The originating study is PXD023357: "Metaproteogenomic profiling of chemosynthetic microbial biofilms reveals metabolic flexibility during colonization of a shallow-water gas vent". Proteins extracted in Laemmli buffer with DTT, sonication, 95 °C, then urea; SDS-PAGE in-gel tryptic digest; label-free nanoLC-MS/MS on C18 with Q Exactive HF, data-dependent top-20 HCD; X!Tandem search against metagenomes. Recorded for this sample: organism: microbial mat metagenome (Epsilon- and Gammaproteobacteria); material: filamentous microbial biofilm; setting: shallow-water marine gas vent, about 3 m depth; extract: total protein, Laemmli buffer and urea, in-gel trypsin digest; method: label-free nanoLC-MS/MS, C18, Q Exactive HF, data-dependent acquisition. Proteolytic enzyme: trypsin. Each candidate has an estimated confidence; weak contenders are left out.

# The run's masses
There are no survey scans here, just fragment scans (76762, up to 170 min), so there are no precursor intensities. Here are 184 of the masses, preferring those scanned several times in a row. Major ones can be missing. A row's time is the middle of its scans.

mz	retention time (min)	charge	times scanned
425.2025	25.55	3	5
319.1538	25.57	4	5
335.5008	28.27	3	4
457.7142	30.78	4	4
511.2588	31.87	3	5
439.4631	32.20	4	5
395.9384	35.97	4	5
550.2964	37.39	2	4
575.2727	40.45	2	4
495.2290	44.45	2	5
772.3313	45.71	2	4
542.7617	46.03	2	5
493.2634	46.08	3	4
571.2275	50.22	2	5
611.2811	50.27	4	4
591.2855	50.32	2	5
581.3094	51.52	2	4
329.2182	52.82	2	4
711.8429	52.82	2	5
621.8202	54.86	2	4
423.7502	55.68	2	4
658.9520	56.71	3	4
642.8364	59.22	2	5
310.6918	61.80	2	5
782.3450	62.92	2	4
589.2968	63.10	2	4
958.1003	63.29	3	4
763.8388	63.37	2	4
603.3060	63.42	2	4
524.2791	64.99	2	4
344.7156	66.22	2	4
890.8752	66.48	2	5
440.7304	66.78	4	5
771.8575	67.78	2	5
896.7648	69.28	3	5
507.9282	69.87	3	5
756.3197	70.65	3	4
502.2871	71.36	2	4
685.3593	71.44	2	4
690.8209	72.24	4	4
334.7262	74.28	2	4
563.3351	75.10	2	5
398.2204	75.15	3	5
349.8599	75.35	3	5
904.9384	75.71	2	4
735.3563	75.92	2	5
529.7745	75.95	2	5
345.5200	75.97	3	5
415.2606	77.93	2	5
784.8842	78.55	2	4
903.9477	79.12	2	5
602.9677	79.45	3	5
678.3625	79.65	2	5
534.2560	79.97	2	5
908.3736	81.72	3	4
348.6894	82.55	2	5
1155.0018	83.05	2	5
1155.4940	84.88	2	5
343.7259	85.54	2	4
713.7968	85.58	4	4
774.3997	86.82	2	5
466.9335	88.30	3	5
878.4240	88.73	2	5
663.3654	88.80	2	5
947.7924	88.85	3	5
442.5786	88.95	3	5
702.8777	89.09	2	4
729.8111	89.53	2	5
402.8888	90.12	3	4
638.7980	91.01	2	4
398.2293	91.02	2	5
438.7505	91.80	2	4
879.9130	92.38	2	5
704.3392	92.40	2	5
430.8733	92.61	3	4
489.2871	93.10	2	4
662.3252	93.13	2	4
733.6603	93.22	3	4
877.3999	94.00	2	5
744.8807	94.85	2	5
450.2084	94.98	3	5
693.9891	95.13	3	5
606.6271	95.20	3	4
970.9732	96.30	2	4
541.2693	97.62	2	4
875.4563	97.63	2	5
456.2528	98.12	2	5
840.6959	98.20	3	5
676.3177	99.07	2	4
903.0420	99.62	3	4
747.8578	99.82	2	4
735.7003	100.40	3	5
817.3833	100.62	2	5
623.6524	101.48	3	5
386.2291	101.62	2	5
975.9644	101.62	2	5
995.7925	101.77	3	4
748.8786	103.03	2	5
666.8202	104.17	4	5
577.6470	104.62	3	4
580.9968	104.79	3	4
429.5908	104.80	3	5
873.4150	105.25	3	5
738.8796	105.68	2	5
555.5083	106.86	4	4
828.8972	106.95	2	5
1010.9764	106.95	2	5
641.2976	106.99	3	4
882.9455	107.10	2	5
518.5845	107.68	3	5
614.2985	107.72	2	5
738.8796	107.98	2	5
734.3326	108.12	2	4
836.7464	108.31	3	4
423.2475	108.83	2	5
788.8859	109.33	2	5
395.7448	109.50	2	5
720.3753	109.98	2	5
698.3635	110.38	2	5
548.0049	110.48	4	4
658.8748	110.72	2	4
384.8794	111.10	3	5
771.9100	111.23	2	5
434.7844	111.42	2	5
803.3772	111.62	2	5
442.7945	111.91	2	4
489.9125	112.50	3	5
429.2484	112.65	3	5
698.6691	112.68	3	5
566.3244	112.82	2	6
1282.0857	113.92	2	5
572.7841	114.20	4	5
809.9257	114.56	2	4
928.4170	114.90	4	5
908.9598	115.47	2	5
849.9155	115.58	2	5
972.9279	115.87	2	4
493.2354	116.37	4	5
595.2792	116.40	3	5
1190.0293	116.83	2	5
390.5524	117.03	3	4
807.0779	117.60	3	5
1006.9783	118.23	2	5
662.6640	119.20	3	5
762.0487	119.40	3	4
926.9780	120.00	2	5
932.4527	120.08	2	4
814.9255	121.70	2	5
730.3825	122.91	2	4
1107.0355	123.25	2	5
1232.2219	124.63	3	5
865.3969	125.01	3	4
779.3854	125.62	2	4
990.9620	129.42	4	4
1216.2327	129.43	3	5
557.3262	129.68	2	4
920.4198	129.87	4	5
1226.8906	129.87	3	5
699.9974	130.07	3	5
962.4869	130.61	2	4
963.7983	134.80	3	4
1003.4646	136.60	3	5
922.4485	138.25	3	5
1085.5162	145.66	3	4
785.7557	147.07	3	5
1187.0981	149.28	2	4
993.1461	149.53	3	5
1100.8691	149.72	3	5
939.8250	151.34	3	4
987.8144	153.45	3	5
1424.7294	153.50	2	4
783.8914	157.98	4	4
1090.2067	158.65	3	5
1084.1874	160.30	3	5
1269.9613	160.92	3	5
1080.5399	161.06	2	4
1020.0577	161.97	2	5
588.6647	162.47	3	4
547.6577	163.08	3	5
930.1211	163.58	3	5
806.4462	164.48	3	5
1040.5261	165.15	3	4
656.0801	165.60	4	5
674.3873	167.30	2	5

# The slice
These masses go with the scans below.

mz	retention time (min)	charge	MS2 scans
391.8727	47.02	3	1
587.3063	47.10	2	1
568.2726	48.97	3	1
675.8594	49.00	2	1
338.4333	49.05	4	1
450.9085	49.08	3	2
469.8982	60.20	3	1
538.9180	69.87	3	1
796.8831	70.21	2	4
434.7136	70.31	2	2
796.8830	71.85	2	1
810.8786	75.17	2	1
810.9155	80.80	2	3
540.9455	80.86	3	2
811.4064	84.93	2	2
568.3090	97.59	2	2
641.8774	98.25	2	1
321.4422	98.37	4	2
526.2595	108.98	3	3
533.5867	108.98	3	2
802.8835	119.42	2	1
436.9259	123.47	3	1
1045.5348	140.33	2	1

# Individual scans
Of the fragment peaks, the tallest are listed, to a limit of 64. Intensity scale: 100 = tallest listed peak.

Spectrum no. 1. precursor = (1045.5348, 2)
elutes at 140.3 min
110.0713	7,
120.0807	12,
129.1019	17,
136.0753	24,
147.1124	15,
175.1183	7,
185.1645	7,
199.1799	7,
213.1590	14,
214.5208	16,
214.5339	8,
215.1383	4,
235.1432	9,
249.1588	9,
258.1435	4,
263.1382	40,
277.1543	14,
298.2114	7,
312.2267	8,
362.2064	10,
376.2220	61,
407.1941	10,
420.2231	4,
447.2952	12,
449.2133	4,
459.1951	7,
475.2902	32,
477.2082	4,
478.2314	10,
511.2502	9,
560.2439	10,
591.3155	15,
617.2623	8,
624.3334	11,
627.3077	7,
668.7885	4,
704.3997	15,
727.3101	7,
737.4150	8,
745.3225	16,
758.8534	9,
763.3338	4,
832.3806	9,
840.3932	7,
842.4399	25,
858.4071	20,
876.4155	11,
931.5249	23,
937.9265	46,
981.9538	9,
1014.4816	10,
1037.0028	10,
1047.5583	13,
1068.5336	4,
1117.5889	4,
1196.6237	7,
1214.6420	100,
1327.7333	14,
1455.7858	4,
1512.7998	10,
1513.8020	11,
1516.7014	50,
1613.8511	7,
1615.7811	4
Peptide call: VYLVVPSGNFGN(deam)ALGGYYAK - moderate
Peak assignments: 376.2220 [b3] | 1516.7014 [y15] | 263.1382 [b2] | 475.2902 [b4] | 842.4399 [y8] | 136.0753 [imm Y] | 129.1019 [y1-H2O] | 147.1124 [y1] | 447.2952 [a4] | 120.0807 [imm F] | 1014.4816 [y10] | 560.2439 [internal PSGNFG] | 235.1432 [a2] | 758.8534 [y15++] | 312.2267 [internal LVV] | 1615.7811 [y16]

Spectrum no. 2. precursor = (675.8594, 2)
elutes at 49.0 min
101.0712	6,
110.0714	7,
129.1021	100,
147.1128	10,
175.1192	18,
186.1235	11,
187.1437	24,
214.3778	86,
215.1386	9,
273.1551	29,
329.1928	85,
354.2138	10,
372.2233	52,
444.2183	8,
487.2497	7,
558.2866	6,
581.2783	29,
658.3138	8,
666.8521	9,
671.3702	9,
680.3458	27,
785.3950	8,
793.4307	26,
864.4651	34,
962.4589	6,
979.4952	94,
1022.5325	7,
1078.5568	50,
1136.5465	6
Peptide call: KGSVDALVHDGPR - very high
Peak assignments: 979.4952 [y9] | 329.1928 [y3] | 372.2233 [b4] | 1078.5568 [y10] | 864.4651 [y8] | 581.2783 [y5] | 273.1551 [b3] | 680.3458 [y6] | 793.4307 [y7] | 175.1192 [y1] | 186.1235 [b2] | 354.2138 [b4-H2O] | 671.3702 [b7] | 666.8521 [prec-H2O++] | 444.2183 [y4] | 110.0714 [imm H] | 1022.5325 [b10] | 487.2497 [b5] | 962.4589 [y9-NH3] | 558.2866 [b6]

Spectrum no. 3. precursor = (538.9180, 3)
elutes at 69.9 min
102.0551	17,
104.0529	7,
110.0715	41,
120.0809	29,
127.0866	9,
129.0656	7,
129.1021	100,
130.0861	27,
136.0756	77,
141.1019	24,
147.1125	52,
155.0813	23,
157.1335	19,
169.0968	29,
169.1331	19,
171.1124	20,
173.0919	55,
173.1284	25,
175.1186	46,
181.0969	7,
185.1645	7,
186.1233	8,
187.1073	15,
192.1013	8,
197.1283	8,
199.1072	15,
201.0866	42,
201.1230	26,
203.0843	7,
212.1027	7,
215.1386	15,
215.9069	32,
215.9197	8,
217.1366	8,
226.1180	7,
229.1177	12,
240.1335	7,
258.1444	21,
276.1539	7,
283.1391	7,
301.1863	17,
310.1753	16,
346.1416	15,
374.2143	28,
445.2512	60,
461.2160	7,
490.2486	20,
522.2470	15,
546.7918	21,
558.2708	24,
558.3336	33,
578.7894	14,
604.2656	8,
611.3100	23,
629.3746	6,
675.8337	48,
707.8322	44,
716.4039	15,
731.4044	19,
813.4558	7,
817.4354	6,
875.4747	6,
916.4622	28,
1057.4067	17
Peptide call: not identified

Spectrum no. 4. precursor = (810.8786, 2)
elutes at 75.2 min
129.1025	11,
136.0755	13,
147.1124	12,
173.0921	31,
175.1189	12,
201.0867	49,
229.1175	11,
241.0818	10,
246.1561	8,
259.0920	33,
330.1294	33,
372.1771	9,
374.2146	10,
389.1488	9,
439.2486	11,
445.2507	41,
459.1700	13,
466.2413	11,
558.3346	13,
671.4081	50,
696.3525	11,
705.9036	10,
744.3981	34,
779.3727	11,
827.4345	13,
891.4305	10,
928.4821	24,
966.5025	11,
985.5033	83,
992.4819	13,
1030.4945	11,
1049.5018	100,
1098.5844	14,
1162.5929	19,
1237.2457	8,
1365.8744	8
Peptide call: AEEELGTM(ox)S(fo)AIAGAAR - high
Peak assignments: 1049.5018 [y11] | 985.5033 [y11-CH4SO] | 201.0867 [b2] | 445.2507 [y5] | 744.3981 [y8] | 330.1294 [b3] | 259.0920 [internal EE] | 173.0921 [a2] | 928.4821 [y10-CH4SO] | 1162.5929 [y12] | 1098.5844 [y12-CH4SO] | 459.1700 [b4] | 558.3346 [y6] | 827.4345 [y9-CH4SO] | 992.4819 [y10] | 175.1189 [y1] | 891.4305 [y9] | 374.2146 [y4] | 241.0818 [internal EE-H2O] | 372.1771 [internal EEL] | 246.1561 [y2]

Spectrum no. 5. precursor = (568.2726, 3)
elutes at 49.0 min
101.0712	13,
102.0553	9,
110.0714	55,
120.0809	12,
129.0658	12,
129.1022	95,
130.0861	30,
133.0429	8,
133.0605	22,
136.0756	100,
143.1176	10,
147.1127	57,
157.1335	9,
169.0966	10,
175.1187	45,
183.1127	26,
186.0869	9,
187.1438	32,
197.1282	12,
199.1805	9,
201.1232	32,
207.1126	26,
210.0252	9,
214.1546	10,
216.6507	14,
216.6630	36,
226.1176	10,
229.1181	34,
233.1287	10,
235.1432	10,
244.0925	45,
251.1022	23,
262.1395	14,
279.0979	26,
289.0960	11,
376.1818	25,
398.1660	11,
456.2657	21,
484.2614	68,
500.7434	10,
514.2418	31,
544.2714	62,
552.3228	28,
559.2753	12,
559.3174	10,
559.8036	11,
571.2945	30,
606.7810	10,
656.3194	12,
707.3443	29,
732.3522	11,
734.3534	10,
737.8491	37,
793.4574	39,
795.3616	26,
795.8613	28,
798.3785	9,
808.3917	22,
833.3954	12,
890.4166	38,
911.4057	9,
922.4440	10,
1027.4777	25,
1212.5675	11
Peptide call: IDYVNAHGTSTPANDK - very high
Peak assignments: 136.0756 [imm Y] | 129.1022 [y1-H2O] | 544.2714 [y5] | 147.1127 [y1] | 110.0714 [imm H] | 890.4166 [y9] | 737.8491 [y14++] | 229.1181 [b2] | 201.1232 [a2] | 514.2418 [y10++] | 130.0861 [y1-NH3] | 795.8613 [y15++ 13C] | 795.3616 [y15++] | 279.0979 [internal DY] | 376.1818 [y3] | 1027.4777 [y10] | 251.1022 [internal DY-CO] | 262.1395 [y2] | 833.3954 [y8] | 656.3194 [y13++] | 398.1660 [internal PAND] | 1212.5675 [y12] | 732.3522 [y7] | 606.7810 [y12++] | 169.0966 [internal PA] | 186.0869 [internal NA]

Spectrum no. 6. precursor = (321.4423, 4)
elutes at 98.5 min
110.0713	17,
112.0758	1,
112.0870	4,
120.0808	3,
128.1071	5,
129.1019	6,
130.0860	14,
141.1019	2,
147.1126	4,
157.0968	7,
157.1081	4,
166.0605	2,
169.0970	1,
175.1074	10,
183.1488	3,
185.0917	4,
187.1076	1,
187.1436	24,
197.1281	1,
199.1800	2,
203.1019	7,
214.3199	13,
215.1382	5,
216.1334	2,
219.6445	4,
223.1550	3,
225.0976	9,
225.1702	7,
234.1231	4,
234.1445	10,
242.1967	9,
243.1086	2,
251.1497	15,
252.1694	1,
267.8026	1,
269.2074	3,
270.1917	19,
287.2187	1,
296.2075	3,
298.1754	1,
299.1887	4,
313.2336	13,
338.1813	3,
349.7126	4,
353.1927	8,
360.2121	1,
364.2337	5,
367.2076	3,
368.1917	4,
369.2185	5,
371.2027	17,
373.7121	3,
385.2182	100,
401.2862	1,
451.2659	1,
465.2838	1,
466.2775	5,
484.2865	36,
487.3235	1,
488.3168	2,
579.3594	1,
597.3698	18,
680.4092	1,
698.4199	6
Peptide call: RLDVTTLLHSK - very high
Peak assignments: 385.2182 [b3] | 484.2865 [b4] | 187.1436 [internal TL-CO] | 270.1917 [b2] | 597.3698 [y5] | 371.2027 [y3] | 110.0713 [imm H] | 251.1497 [internal LH] | 130.0860 [y1-NH3] | 234.1445 [y2] | 175.1074 [internal TT-CO] | 242.1967 [a2] | 225.0976 [internal HS] | 353.1927 [y3-H2O] | 203.1019 [internal TT] | 698.4199 [y6] | 129.1019 [y1-H2O] | 364.2337 [internal LLH] | 215.1382 [internal TL] | 466.2775 [b4-H2O] | 368.1917 [b3-NH3] | 147.1126 [y1] | 349.7126 [y6++] | 299.1887 [y5++] | 185.0917 [internal TT-H2O] | 112.0870 [imm R-NH3] | 338.1813 [internal LHS] | 367.2076 [b3-H2O] | 223.1550 [internal LH-CO] | 216.1334 [y2-H2O] | 197.1281 [internal TL-H2O] | 680.4092 [y6-H2O] | 579.3594 [y5-H2O] | 465.2838 [internal TLLH] | 451.2659 [internal LLHS]

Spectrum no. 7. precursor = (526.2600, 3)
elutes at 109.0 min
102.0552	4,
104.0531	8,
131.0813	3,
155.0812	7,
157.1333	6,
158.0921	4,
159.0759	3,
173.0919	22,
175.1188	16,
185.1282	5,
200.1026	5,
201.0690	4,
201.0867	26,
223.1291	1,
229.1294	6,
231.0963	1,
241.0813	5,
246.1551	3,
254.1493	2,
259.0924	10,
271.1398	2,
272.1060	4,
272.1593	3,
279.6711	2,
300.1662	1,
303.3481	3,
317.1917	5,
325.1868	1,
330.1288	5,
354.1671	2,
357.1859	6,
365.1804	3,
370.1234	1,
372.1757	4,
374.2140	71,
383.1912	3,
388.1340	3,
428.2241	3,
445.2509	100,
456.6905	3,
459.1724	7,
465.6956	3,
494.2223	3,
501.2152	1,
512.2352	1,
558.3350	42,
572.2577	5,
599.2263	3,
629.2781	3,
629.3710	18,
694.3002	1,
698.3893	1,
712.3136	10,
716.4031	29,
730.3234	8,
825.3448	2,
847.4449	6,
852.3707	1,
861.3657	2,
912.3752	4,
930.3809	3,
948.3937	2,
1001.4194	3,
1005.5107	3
Against scan 4, the neutral mass is about 43.98 Da lighter. Shared peaks include that scan's b2, b3, b4, y1, y2, y4, y5 and y6. Moved by the same mass: that scan's y9 to 847.4449, y11 to 1005.5107.
Peptide call: AEEELGTMSAIAGAAR - very high
Peak assignments: 445.2509 [y5] | 374.2140 [y4] | 558.3350 [y6] | 716.4031 [y8] | 201.0867 [b2] | 173.0919 [a2] | 629.3710 [y7] | 175.1188 [y1] | 259.0924 [internal EE] | 712.3136 [b7-H2O] | 104.0531 [imm M] | 730.3234 [b7] | 459.1724 [b4] | 157.1333 [internal AI-CO] | 847.4449 [y9] | 229.1294 [y2-NH3] | 357.1859 [y4-NH3] | 572.2577 [b5] | 317.1917 [y3] | 200.1026 [internal AGA] | 241.0813 [internal EE-H2O] | 330.1288 [b3] | 185.1282 [internal AI] | 158.0921 [y1-NH3] | 102.0552 [imm E] | 372.1757 [internal EEL] | 246.1551 [y2] | 930.3809 [b9-H2O] | 1005.5107 [y11] | 428.2241 [y5-NH3] | 388.1340 [internal EEE] | 131.0813 [internal GT-CO] | 1001.4194 [b10-H2O] | 272.1593 [internal LGT] | 159.0759 [internal GT] | 629.2781 [b6] | 354.1671 [internal EEL-H2O] | 279.6711 [y6++] | 254.1493 [internal LGT-H2O] | 861.3657 [b8] | 271.1398 [internal AGAA] | 948.3937 [b9] | 223.1291 [y5++] | 231.0963 [internal EE-CO] | 698.3893 [y8-H2O] | 300.1662 [y3-NH3] | 501.2152 [internal EEEL] | 370.1234 [internal EEE-H2O]

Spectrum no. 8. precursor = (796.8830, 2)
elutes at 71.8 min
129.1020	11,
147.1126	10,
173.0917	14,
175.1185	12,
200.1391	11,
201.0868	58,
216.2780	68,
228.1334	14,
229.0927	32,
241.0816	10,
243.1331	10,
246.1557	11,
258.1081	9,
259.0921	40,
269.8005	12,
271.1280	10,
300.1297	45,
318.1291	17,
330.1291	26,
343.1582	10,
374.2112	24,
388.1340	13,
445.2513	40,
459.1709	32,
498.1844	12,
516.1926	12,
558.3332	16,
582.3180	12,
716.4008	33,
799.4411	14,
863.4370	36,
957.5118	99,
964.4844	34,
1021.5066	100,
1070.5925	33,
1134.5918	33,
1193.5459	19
Relative to scan 7, the neutral mass is about 15.99 Da heavier. Recurring here: that scan's b3, b4, y1, y2, y4, y5, y6 and y8. Moved by the same mass: scan 7's y9 to 863.4370, y11 to 1021.5066.
Peptide call: AEEELGTM(ox)SAIAGAAR - very high
Peak assignments: 1021.5066 [y11] | 957.5118 [y11-CH4SO] | 201.0868 [b2] | 445.2513 [y5] | 259.0921 [internal EE] | 863.4370 [y9] | 964.4844 [y10] | 1070.5925 [y12-CH4SO] | 716.4008 [y8] | 1134.5918 [y12] | 459.1709 [b4] | 330.1291 [b3] | 374.2112 [y4] | 558.3332 [y6] | 173.0917 [a2] | 799.4411 [y9-CH4SO] | 388.1340 [internal EEE] | 175.1185 [y1] | 246.1557 [y2] | 241.0816 [internal EE-H2O] | 243.1331 [internal EL]

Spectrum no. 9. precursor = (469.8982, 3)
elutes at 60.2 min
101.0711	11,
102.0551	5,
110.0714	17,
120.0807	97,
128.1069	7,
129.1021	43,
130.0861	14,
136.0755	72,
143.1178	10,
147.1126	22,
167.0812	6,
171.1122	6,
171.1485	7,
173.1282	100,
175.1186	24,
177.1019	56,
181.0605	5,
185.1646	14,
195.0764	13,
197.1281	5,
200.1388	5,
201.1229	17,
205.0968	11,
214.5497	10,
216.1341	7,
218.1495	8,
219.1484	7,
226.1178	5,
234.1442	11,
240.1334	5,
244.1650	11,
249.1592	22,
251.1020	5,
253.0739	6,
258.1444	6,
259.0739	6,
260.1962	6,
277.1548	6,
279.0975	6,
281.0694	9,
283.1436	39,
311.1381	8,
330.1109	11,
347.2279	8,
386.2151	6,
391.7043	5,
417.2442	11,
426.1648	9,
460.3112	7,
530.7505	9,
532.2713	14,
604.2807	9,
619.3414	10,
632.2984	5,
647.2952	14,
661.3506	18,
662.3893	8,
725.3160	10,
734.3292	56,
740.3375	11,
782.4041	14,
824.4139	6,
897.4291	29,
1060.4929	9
Peptide call: TVFYDYSKQEK - very high
Peak assignments: 173.1282 [a2] | 120.0807 [imm F] | 136.0755 [imm Y] | 129.1021 [y1-H2O] | 283.1436 [internal FY-CO] | 897.4291 [y7] | 147.1126 [y1] | 201.1229 [b2] | 782.4041 [y6] | 130.0861 [y1-NH3] | 101.0711 [imm Q] | 619.3414 [y5] | 1060.4929 [y8] | 604.2807 [y9++] | 530.7505 [y8++] | 426.1648 [internal FYD] | 311.1381 [internal FY] | 216.1341 [internal SK] | 279.0975 [internal YD] | 258.1444 [y2-H2O] | 102.0551 [imm E] | 391.7043 [y6++] | 251.1020 [internal YS]

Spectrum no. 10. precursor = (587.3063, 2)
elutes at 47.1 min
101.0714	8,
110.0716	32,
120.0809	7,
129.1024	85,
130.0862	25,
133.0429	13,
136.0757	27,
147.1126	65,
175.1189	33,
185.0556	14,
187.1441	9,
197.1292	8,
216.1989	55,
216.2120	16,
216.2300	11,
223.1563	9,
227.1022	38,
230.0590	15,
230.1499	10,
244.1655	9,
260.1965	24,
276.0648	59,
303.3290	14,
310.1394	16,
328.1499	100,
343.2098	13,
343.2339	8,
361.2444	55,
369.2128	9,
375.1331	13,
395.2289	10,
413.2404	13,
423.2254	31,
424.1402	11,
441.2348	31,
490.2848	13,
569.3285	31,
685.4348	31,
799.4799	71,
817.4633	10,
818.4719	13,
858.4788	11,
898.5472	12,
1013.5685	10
Peptide call: C(cam)DVNVSVRPK - very high
Peak assignments: 129.1024 [y1-H2O] | 799.4799 [y7] | 147.1126 [y1] | 276.0648 [b2] | 685.4348 [y6] | 130.0862 [y1-NH3] | 375.1331 [b3] | 133.0429 [a1] | 343.2098 [internal SVR] | 898.5472 [y8] | 1013.5685 [y9] | 244.1655 [y2]

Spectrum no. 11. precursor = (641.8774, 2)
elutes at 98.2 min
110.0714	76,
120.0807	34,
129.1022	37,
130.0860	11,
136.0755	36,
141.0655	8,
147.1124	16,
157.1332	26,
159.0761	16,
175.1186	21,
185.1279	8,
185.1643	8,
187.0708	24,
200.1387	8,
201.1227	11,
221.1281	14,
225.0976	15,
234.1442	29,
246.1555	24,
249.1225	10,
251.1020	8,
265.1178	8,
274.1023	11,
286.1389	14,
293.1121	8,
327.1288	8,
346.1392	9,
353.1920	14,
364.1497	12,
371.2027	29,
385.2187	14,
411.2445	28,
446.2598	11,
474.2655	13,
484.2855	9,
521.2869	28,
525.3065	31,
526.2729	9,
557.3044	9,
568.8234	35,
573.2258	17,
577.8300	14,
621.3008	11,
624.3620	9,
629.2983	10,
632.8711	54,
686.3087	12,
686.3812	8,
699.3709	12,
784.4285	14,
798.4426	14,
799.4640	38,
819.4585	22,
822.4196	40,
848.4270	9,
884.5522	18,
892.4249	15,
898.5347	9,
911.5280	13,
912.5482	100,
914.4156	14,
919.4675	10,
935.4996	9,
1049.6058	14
Same neutral mass as scan 6, in a different charge state and at about the same time. The peaks in common include that scan's b3, b4, y1, y2 and y3.
Peptide call: RLDVTTLLHSK - very high
Peak assignments: 912.5482 [b8] | 110.0714 [imm H] | 632.8711 [prec-H2O++] | 799.4640 [b7] | 129.1022 [y1-H2O] | 568.8234 [b10++] | 525.3065 [b9++] | 371.2027 [y3] | 234.1442 [y2] | 884.5522 [a8] | 147.1124 [y1] | 1049.6058 [b9] | 385.2187 [b3] | 353.1920 [y3-H2O] | 130.0860 [y1-NH3] | 484.2855 [b4] | 898.5347 [y8] | 686.3812 [b6]
Probably mixed in: RDGEDIIDFSM(ox)GNPDAR [z=3] - 175.1186 [y1] | 246.1555 [y2] | 573.2258 [b5] | 629.2983 [y6] | 686.3087 [b6] | 914.4156 [b8]

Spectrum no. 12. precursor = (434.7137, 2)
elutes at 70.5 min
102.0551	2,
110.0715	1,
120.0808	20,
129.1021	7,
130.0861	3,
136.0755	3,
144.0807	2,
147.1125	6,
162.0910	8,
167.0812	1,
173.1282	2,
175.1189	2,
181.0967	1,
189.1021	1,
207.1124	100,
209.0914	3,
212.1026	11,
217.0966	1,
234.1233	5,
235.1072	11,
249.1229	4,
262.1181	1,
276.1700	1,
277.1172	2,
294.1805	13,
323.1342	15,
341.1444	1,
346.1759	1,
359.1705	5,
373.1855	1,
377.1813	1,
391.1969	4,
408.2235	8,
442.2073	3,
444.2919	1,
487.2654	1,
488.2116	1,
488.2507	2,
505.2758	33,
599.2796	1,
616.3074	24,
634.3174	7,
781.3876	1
Peptide call: SFEPNFK - very high
Peak assignments: 207.1124 [a2] | 505.2758 [y4] | 616.3074 [y5-H2O] | 120.0808 [imm F] | 323.1342 [internal EPN-H2O] | 294.1805 [y2] | 235.1072 [b2] | 212.1026 [internal PN] | 408.2235 [y3] | 129.1021 [y1-H2O] | 634.3174 [y5] | 147.1125 [y1] | 359.1705 [internal PNF] | 234.1233 [internal NF-CO] | 249.1229 [internal FE-CO] | 391.1969 [y6++] | 130.0861 [y1-NH3] | 277.1172 [internal FE] | 488.2507 [y4-NH3] | 102.0551 [imm E] | 276.1700 [y2-H2O] | 781.3876 [y6] | 488.2116 [internal FEPN] | 217.0966 [b2-H2O] | 487.2654 [y4-H2O] | 341.1444 [internal EPN] | 262.1181 [internal NF]

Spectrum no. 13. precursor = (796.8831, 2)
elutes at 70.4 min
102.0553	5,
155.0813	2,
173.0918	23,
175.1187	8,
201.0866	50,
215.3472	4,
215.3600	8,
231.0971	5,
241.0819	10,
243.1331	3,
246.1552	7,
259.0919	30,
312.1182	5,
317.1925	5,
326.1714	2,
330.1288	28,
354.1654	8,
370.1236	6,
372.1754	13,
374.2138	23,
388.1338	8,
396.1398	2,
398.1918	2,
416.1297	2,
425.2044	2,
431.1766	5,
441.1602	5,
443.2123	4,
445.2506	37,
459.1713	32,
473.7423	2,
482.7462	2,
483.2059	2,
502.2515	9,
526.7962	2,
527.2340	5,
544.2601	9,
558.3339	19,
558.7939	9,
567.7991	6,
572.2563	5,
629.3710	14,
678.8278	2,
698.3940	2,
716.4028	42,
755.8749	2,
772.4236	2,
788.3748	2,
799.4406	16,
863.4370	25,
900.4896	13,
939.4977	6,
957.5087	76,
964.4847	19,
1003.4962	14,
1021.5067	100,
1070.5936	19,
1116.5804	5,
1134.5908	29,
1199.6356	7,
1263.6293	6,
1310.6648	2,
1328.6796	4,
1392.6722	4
Same precursor as scan 8. Shared peaks include scan 8's y4, y5, y6, y8, y9, y10, y11 and y12.
Peptide call: AEEELGTM(ox)SAIAGAAR - very high
Peak assignments: 1021.5067 [y11] | 957.5087 [y11-CH4SO] | 201.0866 [b2] | 716.4028 [y8] | 445.2506 [y5] | 459.1713 [b4] | 259.0919 [internal EE] | 1134.5908 [y12] | 330.1288 [b3] | 863.4370 [y9] | 374.2138 [y4] | 173.0918 [a2] | 558.3339 [y6] | 964.4847 [y10] | 1070.5936 [y12-CH4SO] | 799.4406 [y9-CH4SO] | 629.3710 [y7] | 1003.4962 [y11-H2O] | 900.4896 [y10-CH4SO] | 372.1754 [internal EEL] | 241.0819 [internal EE-H2O] | 544.2601 [a5] | 558.7939 [y12-H2O++] | 502.2515 [y11-H2O++] | 354.1654 [internal EEL-H2O] | 388.1338 [internal EEE] | 175.1187 [y1] | 246.1552 [y2] | 1199.6356 [y13-CH4SO] | 370.1236 [internal EEE-H2O] | 567.7991 [y12++] | 1263.6293 [y13] | 1116.5804 [y12-H2O] | 441.1602 [b4-H2O] | 431.1766 [a4] | 231.0971 [internal EE-CO] | 572.2563 [b5] | 102.0553 [imm E] | 312.1182 [b3-H2O] | 317.1925 [y3] | 1392.6722 [y14] | 1328.6796 [y14-CH4SO] | 243.1331 [internal EL] | 473.7423 [y10-H2O++] | 482.7462 [y10++] | 788.3748 [prec-NH3++] | 698.3940 [y8-H2O]

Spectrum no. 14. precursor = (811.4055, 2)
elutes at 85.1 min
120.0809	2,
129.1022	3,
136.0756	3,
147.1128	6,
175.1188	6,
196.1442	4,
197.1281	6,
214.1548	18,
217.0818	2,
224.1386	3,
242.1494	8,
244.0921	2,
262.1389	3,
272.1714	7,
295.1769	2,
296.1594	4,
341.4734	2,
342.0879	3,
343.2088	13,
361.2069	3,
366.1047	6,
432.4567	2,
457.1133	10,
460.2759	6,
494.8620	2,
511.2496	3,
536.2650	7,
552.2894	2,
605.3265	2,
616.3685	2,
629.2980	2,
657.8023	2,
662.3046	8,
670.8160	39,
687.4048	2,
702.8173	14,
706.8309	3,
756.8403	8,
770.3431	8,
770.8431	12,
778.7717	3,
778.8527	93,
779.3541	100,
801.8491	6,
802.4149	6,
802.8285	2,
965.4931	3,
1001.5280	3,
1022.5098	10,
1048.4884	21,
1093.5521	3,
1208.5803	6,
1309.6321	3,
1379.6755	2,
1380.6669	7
Peptide call: QIATN(deam)AGYDAGVVVDK - very high
Peak assignments: 214.1548 [a2] | 1022.5098 [y10] | 242.1494 [b2] | 1380.6669 [y14] | 1208.5803 [y12] | 460.2759 [y4] | 147.1128 [y1] | 296.1594 [b3-NH3] | 262.1389 [y2] | 361.2069 [y3] | 1093.5521 [y11] | 136.0756 [imm Y] | 511.2496 [b5-H2O] | 1309.6321 [y13] | 224.1386 [b2-H2O] | 965.4931 [y9] | 129.1022 [y1-H2O] | 687.4048 [y7] | 616.3685 [y6] | 244.0921 [internal N(deam)AG] | 295.1769 [b3-H2O]

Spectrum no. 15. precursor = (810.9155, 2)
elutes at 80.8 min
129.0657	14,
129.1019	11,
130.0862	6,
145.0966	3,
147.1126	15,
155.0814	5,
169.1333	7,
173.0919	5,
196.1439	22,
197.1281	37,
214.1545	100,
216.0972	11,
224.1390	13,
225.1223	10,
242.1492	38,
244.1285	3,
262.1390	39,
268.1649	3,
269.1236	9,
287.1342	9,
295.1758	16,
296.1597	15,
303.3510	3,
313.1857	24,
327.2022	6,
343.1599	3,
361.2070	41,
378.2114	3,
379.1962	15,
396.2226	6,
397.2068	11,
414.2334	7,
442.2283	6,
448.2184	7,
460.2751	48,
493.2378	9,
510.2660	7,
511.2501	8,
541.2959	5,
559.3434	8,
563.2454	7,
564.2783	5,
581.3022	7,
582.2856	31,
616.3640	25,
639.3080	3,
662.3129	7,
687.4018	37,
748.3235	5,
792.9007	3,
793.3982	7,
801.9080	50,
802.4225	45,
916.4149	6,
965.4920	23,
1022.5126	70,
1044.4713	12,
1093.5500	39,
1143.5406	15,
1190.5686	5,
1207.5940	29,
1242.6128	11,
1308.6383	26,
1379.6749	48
Compared with scan 14, the neutral mass is about 0.98 Da lighter. Shared peaks include that scan's y2, y3, y4, y6, y7, y9, y10 and y11. Moved by the same mass: scan 14's y12 to 1207.5940, y13 to 1308.6383, y14 to 1379.6749.
Peptide call: QIATNAGYDAGVVVDK - very high
Peak assignments: 214.1545 [a2] | 1022.5126 [y10] | 801.9080 [prec-H2O++] | 460.2751 [y4] | 1379.6749 [y14] | 802.4225 [y8] | 361.2070 [y3] | 1093.5500 [y11] | 262.1390 [y2] | 242.1492 [b2] | 687.4018 [y7] | 582.2856 [b6-NH3] | 1207.5940 [y12] | 1308.6383 [y13] | 616.3640 [y6] | 313.1857 [b3] | 965.4920 [y9] | 295.1758 [b3-H2O] | 296.1597 [b3-NH3] | 147.1126 [y1] | 1143.5406 [b12-H2O] | 129.0657 [internal AG] | 224.1390 [b2-H2O] | 1044.4713 [b11-H2O] | 216.0972 [internal TN] | 129.1019 [y1-H2O] | 397.2068 [b4-NH3] | 1242.6128 [b13-H2O] | 225.1223 [b2-NH3] | 269.1236 [internal ATN-H2O] | 287.1342 [internal ATN] | 511.2501 [b5-NH3] | 559.3434 [y5] | 510.2660 [b5-H2O] | 414.2334 [b4] | 581.3022 [b6-H2O] | 396.2226 [b4-H2O] | 916.4149 [b9-H2O] | 130.0862 [y1-NH3] | 327.2022 [internal AGVV] | 155.0814 [internal AT-H2O] | 173.0919 [internal AT] | 1190.5686 [y12-NH3] | 343.1599 [internal DAGV] | 244.1285 [y2-H2O] | 145.0966 [internal AT-CO] | 639.3080 [b7-NH3]

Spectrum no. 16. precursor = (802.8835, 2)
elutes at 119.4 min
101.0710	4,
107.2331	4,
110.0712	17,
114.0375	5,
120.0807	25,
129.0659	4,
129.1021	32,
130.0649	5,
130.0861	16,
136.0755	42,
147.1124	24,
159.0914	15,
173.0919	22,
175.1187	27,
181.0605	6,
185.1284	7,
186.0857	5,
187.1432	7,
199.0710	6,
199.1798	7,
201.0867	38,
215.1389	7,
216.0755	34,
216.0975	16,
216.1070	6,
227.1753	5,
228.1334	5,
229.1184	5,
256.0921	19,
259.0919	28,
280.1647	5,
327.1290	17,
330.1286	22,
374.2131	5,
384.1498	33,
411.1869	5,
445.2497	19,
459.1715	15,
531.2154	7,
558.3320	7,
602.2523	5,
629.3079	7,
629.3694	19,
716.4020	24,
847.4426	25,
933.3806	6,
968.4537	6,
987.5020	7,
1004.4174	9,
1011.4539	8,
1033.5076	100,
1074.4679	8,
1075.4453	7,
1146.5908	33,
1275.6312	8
Against scan 4, the neutral mass is about 15.99 Da lighter. Shared peaks include scan 4's b2, b3, b4, y1, y4, y5 and y6. Shifted by that mass: scan 4's y11 to 1033.5076, y12 to 1146.5908.
Peptide call: AEEELGT(fo)MSAIAGAAR - high
Peak assignments: 1033.5076 [y11] | 201.0867 [b2] | 1146.5908 [y12] | 259.0919 [internal EE] | 175.1187 [y1] | 847.4426 [y9] | 716.4020 [y8] | 330.1286 [b3] | 173.0919 [a2] | 629.3694 [y7] | 445.2497 [y5] | 459.1715 [b4] | 1275.6312 [y13] | 185.1284 [internal AI] | 558.3320 [y6] | 629.3079 [y13-H2O++] | 374.2131 [y4] | 101.0710 [internal AG-CO] | 129.0659 [internal AG]

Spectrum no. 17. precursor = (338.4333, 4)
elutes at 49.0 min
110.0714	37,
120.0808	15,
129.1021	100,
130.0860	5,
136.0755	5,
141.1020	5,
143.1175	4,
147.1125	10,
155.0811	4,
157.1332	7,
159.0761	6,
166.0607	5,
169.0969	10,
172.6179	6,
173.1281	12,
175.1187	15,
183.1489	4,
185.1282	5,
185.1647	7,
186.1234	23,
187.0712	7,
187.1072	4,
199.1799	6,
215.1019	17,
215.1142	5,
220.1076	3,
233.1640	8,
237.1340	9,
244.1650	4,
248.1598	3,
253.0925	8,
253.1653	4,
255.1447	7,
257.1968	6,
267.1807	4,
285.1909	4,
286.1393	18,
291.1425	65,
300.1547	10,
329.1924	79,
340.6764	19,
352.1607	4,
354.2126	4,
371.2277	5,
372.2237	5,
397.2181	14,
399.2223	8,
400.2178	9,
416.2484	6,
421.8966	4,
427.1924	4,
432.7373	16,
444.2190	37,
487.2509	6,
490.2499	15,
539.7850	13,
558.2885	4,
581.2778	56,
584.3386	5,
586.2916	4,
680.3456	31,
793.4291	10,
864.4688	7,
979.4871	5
Same neutral mass as scan 2, in a different charge state and at about the same time. Shared peaks include that scan's y1, y3, y4, y5, y6, y7, y8 and y9.
Peptide call: KGSVDALVHDGPR - very high
Peak assignments: 329.1924 [y3] | 291.1425 [y5++] | 581.2778 [y5] | 110.0714 [imm H] | 444.2190 [y4] | 680.3456 [y6] | 186.1234 [b2] | 340.6764 [y6++] | 286.1393 [internal VDA] | 215.1019 [internal VD] | 432.7373 [y8++] | 175.1187 [y1] | 490.2499 [y9++] | 397.2181 [y7++] | 539.7850 [y10++] | 300.1547 [internal DAL] | 169.0969 [b2-NH3] | 793.4291 [y7] | 237.1340 [internal VH] | 253.0925 [internal HD] | 399.2223 [internal VDAL] | 187.0712 [internal DA] | 157.1332 [internal AL-CO] | 255.1447 [b3-H2O] | 864.4688 [y8] | 159.0761 [internal DA-CO] | 487.2509 [b5] | 185.1282 [internal AL] | 372.2237 [b4] | 979.4871 [y9] | 558.2885 [b6] | 187.1072 [internal SV] | 352.1607 [internal VHD] | 155.0811 [internal GP] | 354.2126 [b4-H2O] | 427.1924 [y4-NH3]

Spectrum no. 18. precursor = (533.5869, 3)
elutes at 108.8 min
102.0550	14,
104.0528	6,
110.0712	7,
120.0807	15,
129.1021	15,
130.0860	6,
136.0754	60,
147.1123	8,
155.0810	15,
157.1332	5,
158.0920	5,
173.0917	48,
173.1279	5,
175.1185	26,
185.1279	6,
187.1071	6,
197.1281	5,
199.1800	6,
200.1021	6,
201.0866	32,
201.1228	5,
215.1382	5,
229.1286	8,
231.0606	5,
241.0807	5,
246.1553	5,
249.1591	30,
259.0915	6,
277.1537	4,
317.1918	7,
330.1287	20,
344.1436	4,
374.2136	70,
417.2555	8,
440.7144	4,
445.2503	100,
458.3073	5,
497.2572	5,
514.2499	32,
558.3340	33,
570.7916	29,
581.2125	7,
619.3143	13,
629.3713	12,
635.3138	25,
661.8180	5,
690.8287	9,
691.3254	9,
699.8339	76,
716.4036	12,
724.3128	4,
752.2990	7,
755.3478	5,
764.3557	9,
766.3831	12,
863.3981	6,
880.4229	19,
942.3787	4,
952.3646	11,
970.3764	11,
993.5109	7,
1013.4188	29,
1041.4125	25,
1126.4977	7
Peptide call: unidentified

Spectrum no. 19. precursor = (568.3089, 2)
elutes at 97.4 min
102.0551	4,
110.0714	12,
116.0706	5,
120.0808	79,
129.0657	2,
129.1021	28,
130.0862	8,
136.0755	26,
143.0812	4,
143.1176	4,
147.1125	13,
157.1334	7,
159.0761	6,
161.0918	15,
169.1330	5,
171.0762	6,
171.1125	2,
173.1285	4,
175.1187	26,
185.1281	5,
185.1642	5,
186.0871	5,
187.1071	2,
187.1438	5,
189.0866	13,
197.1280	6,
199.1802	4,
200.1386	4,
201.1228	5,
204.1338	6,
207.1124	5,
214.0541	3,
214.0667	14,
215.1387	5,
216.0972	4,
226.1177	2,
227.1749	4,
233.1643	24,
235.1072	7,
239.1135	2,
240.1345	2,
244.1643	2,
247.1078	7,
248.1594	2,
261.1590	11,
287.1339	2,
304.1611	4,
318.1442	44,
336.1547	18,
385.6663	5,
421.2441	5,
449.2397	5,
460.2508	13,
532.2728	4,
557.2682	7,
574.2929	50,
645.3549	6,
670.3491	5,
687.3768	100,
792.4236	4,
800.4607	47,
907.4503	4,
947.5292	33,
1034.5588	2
Peptide call: TSFIINGVER - very high
Peak assignments: 687.3768 [y6] | 120.0808 [imm F] | 574.2929 [y5] | 800.4607 [y7] | 318.1442 [b3-H2O] | 947.5292 [y8] | 175.1187 [y1] | 233.1643 [internal FI-CO] | 336.1547 [b3] | 161.0918 [a2] | 460.2508 [y4] | 189.0866 [b2] | 261.1590 [internal FI] | 235.1072 [internal SF] | 557.2682 [y5-NH3] | 171.0762 [b2-H2O] | 207.1124 [internal SF-CO] | 449.2397 [b4] | 421.2441 [a4] | 670.3491 [y6-NH3] | 199.1802 [internal II-CO] | 227.1749 [internal II] | 304.1611 [y2] | 102.0551 [imm E] | 1034.5588 [y9] | 287.1339 [y2-NH3]

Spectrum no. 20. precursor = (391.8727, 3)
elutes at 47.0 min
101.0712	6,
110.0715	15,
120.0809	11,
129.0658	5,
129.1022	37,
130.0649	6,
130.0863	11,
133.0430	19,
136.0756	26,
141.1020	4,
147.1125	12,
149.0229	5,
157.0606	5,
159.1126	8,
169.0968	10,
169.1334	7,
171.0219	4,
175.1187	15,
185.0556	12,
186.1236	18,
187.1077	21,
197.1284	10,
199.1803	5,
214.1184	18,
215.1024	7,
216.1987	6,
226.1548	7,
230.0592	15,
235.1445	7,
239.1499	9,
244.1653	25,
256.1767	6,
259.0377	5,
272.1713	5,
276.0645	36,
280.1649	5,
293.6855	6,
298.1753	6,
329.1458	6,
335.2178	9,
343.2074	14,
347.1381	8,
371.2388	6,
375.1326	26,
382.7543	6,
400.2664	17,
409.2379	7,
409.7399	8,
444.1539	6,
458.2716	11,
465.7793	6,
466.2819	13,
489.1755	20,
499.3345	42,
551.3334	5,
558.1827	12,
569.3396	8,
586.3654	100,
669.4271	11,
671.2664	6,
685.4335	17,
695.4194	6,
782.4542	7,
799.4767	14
Same neutral mass as scan 10, at another charge and at about the same time. The peaks in common include that scan's b2, b3, y1, y2, y6 and y7.
Peptide call: C(cam)DVNVSVRPK - very high
Peak assignments: 586.3654 [y5] | 499.3345 [y4] | 129.1022 [y1-H2O] | 276.0645 [b2] | 375.1326 [b3] | 244.1653 [y2] | 187.1077 [internal VS] | 489.1755 [b4] | 133.0430 [a1] | 186.1236 [internal VN-CO] | 214.1184 [internal VN] | 685.4335 [y6] | 400.2664 [y3] | 343.2074 [internal SVR] | 799.4767 [y7] | 147.1125 [y1] | 130.0863 [y1-NH3] | 169.0968 [internal VS-H2O] | 569.3396 [y5-NH3] | 347.1381 [a3] | 159.1126 [internal VS-CO] | 215.1024 [internal DV] | 226.1548 [y2-H2O] | 782.4542 [y7-NH3] | 293.6855 [y5++] | 256.1767 [internal VR] | 329.1458 [internal DVN]

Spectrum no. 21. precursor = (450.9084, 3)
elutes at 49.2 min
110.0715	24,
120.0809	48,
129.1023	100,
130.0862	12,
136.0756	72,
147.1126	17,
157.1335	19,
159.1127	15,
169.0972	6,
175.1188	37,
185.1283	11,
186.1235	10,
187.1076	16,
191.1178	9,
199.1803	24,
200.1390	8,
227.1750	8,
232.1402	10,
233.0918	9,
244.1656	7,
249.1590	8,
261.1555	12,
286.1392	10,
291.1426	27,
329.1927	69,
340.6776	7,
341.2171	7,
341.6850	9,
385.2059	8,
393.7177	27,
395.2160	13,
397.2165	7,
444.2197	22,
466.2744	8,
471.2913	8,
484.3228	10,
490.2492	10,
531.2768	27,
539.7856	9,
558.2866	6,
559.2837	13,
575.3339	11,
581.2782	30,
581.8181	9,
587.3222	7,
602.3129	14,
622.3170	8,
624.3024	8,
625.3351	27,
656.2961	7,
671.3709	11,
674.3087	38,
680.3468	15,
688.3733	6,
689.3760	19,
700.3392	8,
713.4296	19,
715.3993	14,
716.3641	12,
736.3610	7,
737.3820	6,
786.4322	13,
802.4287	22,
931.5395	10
Same neutral mass as scan 17, at another charge and at about the same time. Recurring here: that scan's y4, y5, y5++, y6, y6++, y7++, y9++ and y10++.
Peptide call: KGSVDALVHDGPR - very high
Peak assignments: 329.1927 [y3] | 175.1188 [y1] | 581.2782 [y5] | 291.1426 [y5++] | 531.2768 [b11-H2O++] | 110.0715 [imm H] | 444.2197 [y4] | 680.3468 [y6] | 671.3709 [b7] | 186.1235 [b2] | 490.2492 [y9++] | 286.1392 [internal VDA] | 539.7856 [y10++] | 397.2165 [y7++] | 340.6776 [y6++] | 169.0972 [b2-NH3] | 558.2866 [b6]

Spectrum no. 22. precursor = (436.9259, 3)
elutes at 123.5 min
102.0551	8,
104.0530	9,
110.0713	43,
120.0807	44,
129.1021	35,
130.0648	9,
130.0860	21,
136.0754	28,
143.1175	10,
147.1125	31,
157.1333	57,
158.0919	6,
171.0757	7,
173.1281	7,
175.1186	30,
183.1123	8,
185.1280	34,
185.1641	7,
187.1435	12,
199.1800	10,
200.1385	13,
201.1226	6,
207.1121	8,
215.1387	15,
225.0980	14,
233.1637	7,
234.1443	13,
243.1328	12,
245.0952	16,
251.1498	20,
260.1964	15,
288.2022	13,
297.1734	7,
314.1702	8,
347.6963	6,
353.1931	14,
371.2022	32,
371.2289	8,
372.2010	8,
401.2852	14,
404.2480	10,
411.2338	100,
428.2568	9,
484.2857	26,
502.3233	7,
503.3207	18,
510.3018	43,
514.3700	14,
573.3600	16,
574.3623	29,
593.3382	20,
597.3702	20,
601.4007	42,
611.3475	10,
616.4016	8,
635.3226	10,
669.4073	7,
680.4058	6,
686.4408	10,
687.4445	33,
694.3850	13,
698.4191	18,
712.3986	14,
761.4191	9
Compared with scan 11, this peptide measures about 26.02 Da heavier. Recurring here: that scan's y1, y2 and y3. Shifted by that mass: scan 11's b3 to 411.2338, b4 to 510.3018, b6 to 712.3986.
Peptide call: (+26)-RLDVTTLLHSK - moderate
Peak assignments: 411.2338 [b3] | 510.3018 [b4] | 110.0713 [imm H] | 129.1021 [y1-H2O] | 371.2022 [y3] | 147.1125 [y1] | 484.2857 [y4] | 130.0860 [y1-NH3] | 597.3702 [y5] | 593.3382 [b5-H2O] | 698.4191 [y6] | 353.1931 [y3-H2O] | 712.3986 [b6] | 694.3850 [b6-H2O] | 234.1443 [y2] | 611.3475 [b5] | 297.1734 [b5-H2O++] | 347.6963 [b6-H2O++] | 680.4058 [y6-H2O]

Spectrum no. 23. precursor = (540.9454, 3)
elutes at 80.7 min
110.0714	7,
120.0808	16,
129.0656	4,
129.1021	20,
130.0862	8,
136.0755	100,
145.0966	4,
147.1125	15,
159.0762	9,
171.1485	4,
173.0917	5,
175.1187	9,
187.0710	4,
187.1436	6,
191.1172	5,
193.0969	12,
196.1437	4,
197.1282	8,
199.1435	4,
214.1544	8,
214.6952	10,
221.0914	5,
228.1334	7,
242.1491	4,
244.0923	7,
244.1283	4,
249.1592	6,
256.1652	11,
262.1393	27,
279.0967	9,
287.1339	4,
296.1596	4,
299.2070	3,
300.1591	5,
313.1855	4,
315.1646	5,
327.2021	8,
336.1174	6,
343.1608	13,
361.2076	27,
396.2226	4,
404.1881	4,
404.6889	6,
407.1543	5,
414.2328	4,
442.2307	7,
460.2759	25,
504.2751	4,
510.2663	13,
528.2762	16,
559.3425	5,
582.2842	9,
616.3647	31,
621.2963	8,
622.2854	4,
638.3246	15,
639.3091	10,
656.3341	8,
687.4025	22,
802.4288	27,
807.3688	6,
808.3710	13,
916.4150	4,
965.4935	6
Same neutral mass as scan 15, at another charge and at about the same time. Recurring here: scan 15's y2, y3, y4, y5, y6, y7, y8 and y9.
Peptide call: QIATNAGYDAGVVVDK - very high
Peak assignments: 136.0755 [imm Y] | 616.3647 [y6] | 802.4288 [y8] | 361.2076 [y3] | 262.1393 [y2] | 460.2759 [y4] | 687.4025 [y7] | 129.1021 [y1-H2O] | 528.2762 [b5] | 638.3246 [b7-H2O] | 147.1125 [y1] | 343.1608 [internal DAGV] | 510.2663 [b5-H2O] | 193.0969 [internal GY-CO] | 256.1652 [internal GVV] | 639.3091 [b7-NH3] | 279.0967 [internal YD] | 582.2842 [b6-NH3] | 159.0762 [internal DA-CO] | 130.0862 [y1-NH3] | 656.3341 [b7] | 214.1544 [a2] | 327.2021 [internal AGVV] | 228.1334 [internal AGV] | 244.0923 [internal DAG] | 336.1174 [internal GYD] | 965.4935 [y9] | 221.0914 [internal GY] | 559.3425 [y5] | 407.1543 [internal AGYD] | 173.0917 [internal AT] | 145.0966 [internal AT-CO] | 287.1339 [internal ATN] | 396.2226 [b4-H2O] | 916.4150 [b9-H2O] | 244.1283 [y2-H2O] | 187.0710 [internal DA] | 129.0656 [internal AG] | 242.1491 [b2] | 296.1596 [b3-NH3] | 313.1855 [b3] | 171.1485 [internal VV-CO] | 199.1435 [internal VV] | 414.2328 [b4]

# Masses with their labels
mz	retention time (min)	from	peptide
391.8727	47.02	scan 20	C(cam)DVNVSVRPK
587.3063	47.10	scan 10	C(cam)DVNVSVRPK
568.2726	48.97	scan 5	IDYVNAHGTSTPANDK
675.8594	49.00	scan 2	KGSVDALVHDGPR
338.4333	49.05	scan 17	KGSVDALVHDGPR
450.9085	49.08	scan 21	KGSVDALVHDGPR
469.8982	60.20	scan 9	TVFYDYSKQEK
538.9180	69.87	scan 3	unassigned
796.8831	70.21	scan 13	AEEELGTM(ox)SAIAGAAR
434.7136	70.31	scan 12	SFEPNFK
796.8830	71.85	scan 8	AEEELGTM(ox)SAIAGAAR
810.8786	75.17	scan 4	AEEELGTM(ox)S(fo)AIAGAAR
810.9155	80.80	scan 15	QIATNAGYDAGVVVDK
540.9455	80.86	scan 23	QIATNAGYDAGVVVDK
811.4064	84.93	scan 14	QIATN(deam)AGYDAGVVVDK
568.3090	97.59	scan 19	TSFIINGVER
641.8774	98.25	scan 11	RLDVTTLLHSK
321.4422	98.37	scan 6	RLDVTTLLHSK
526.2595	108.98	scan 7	AEEELGTMSAIAGAAR
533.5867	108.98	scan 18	unassigned
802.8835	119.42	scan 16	AEEELGT(fo)MSAIAGAAR
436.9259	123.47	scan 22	(+26)-RLDVTTLLHSK (uncertain)
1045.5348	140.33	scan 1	VYLVVPSGNFGN(deam)ALGGYYAK (uncertain)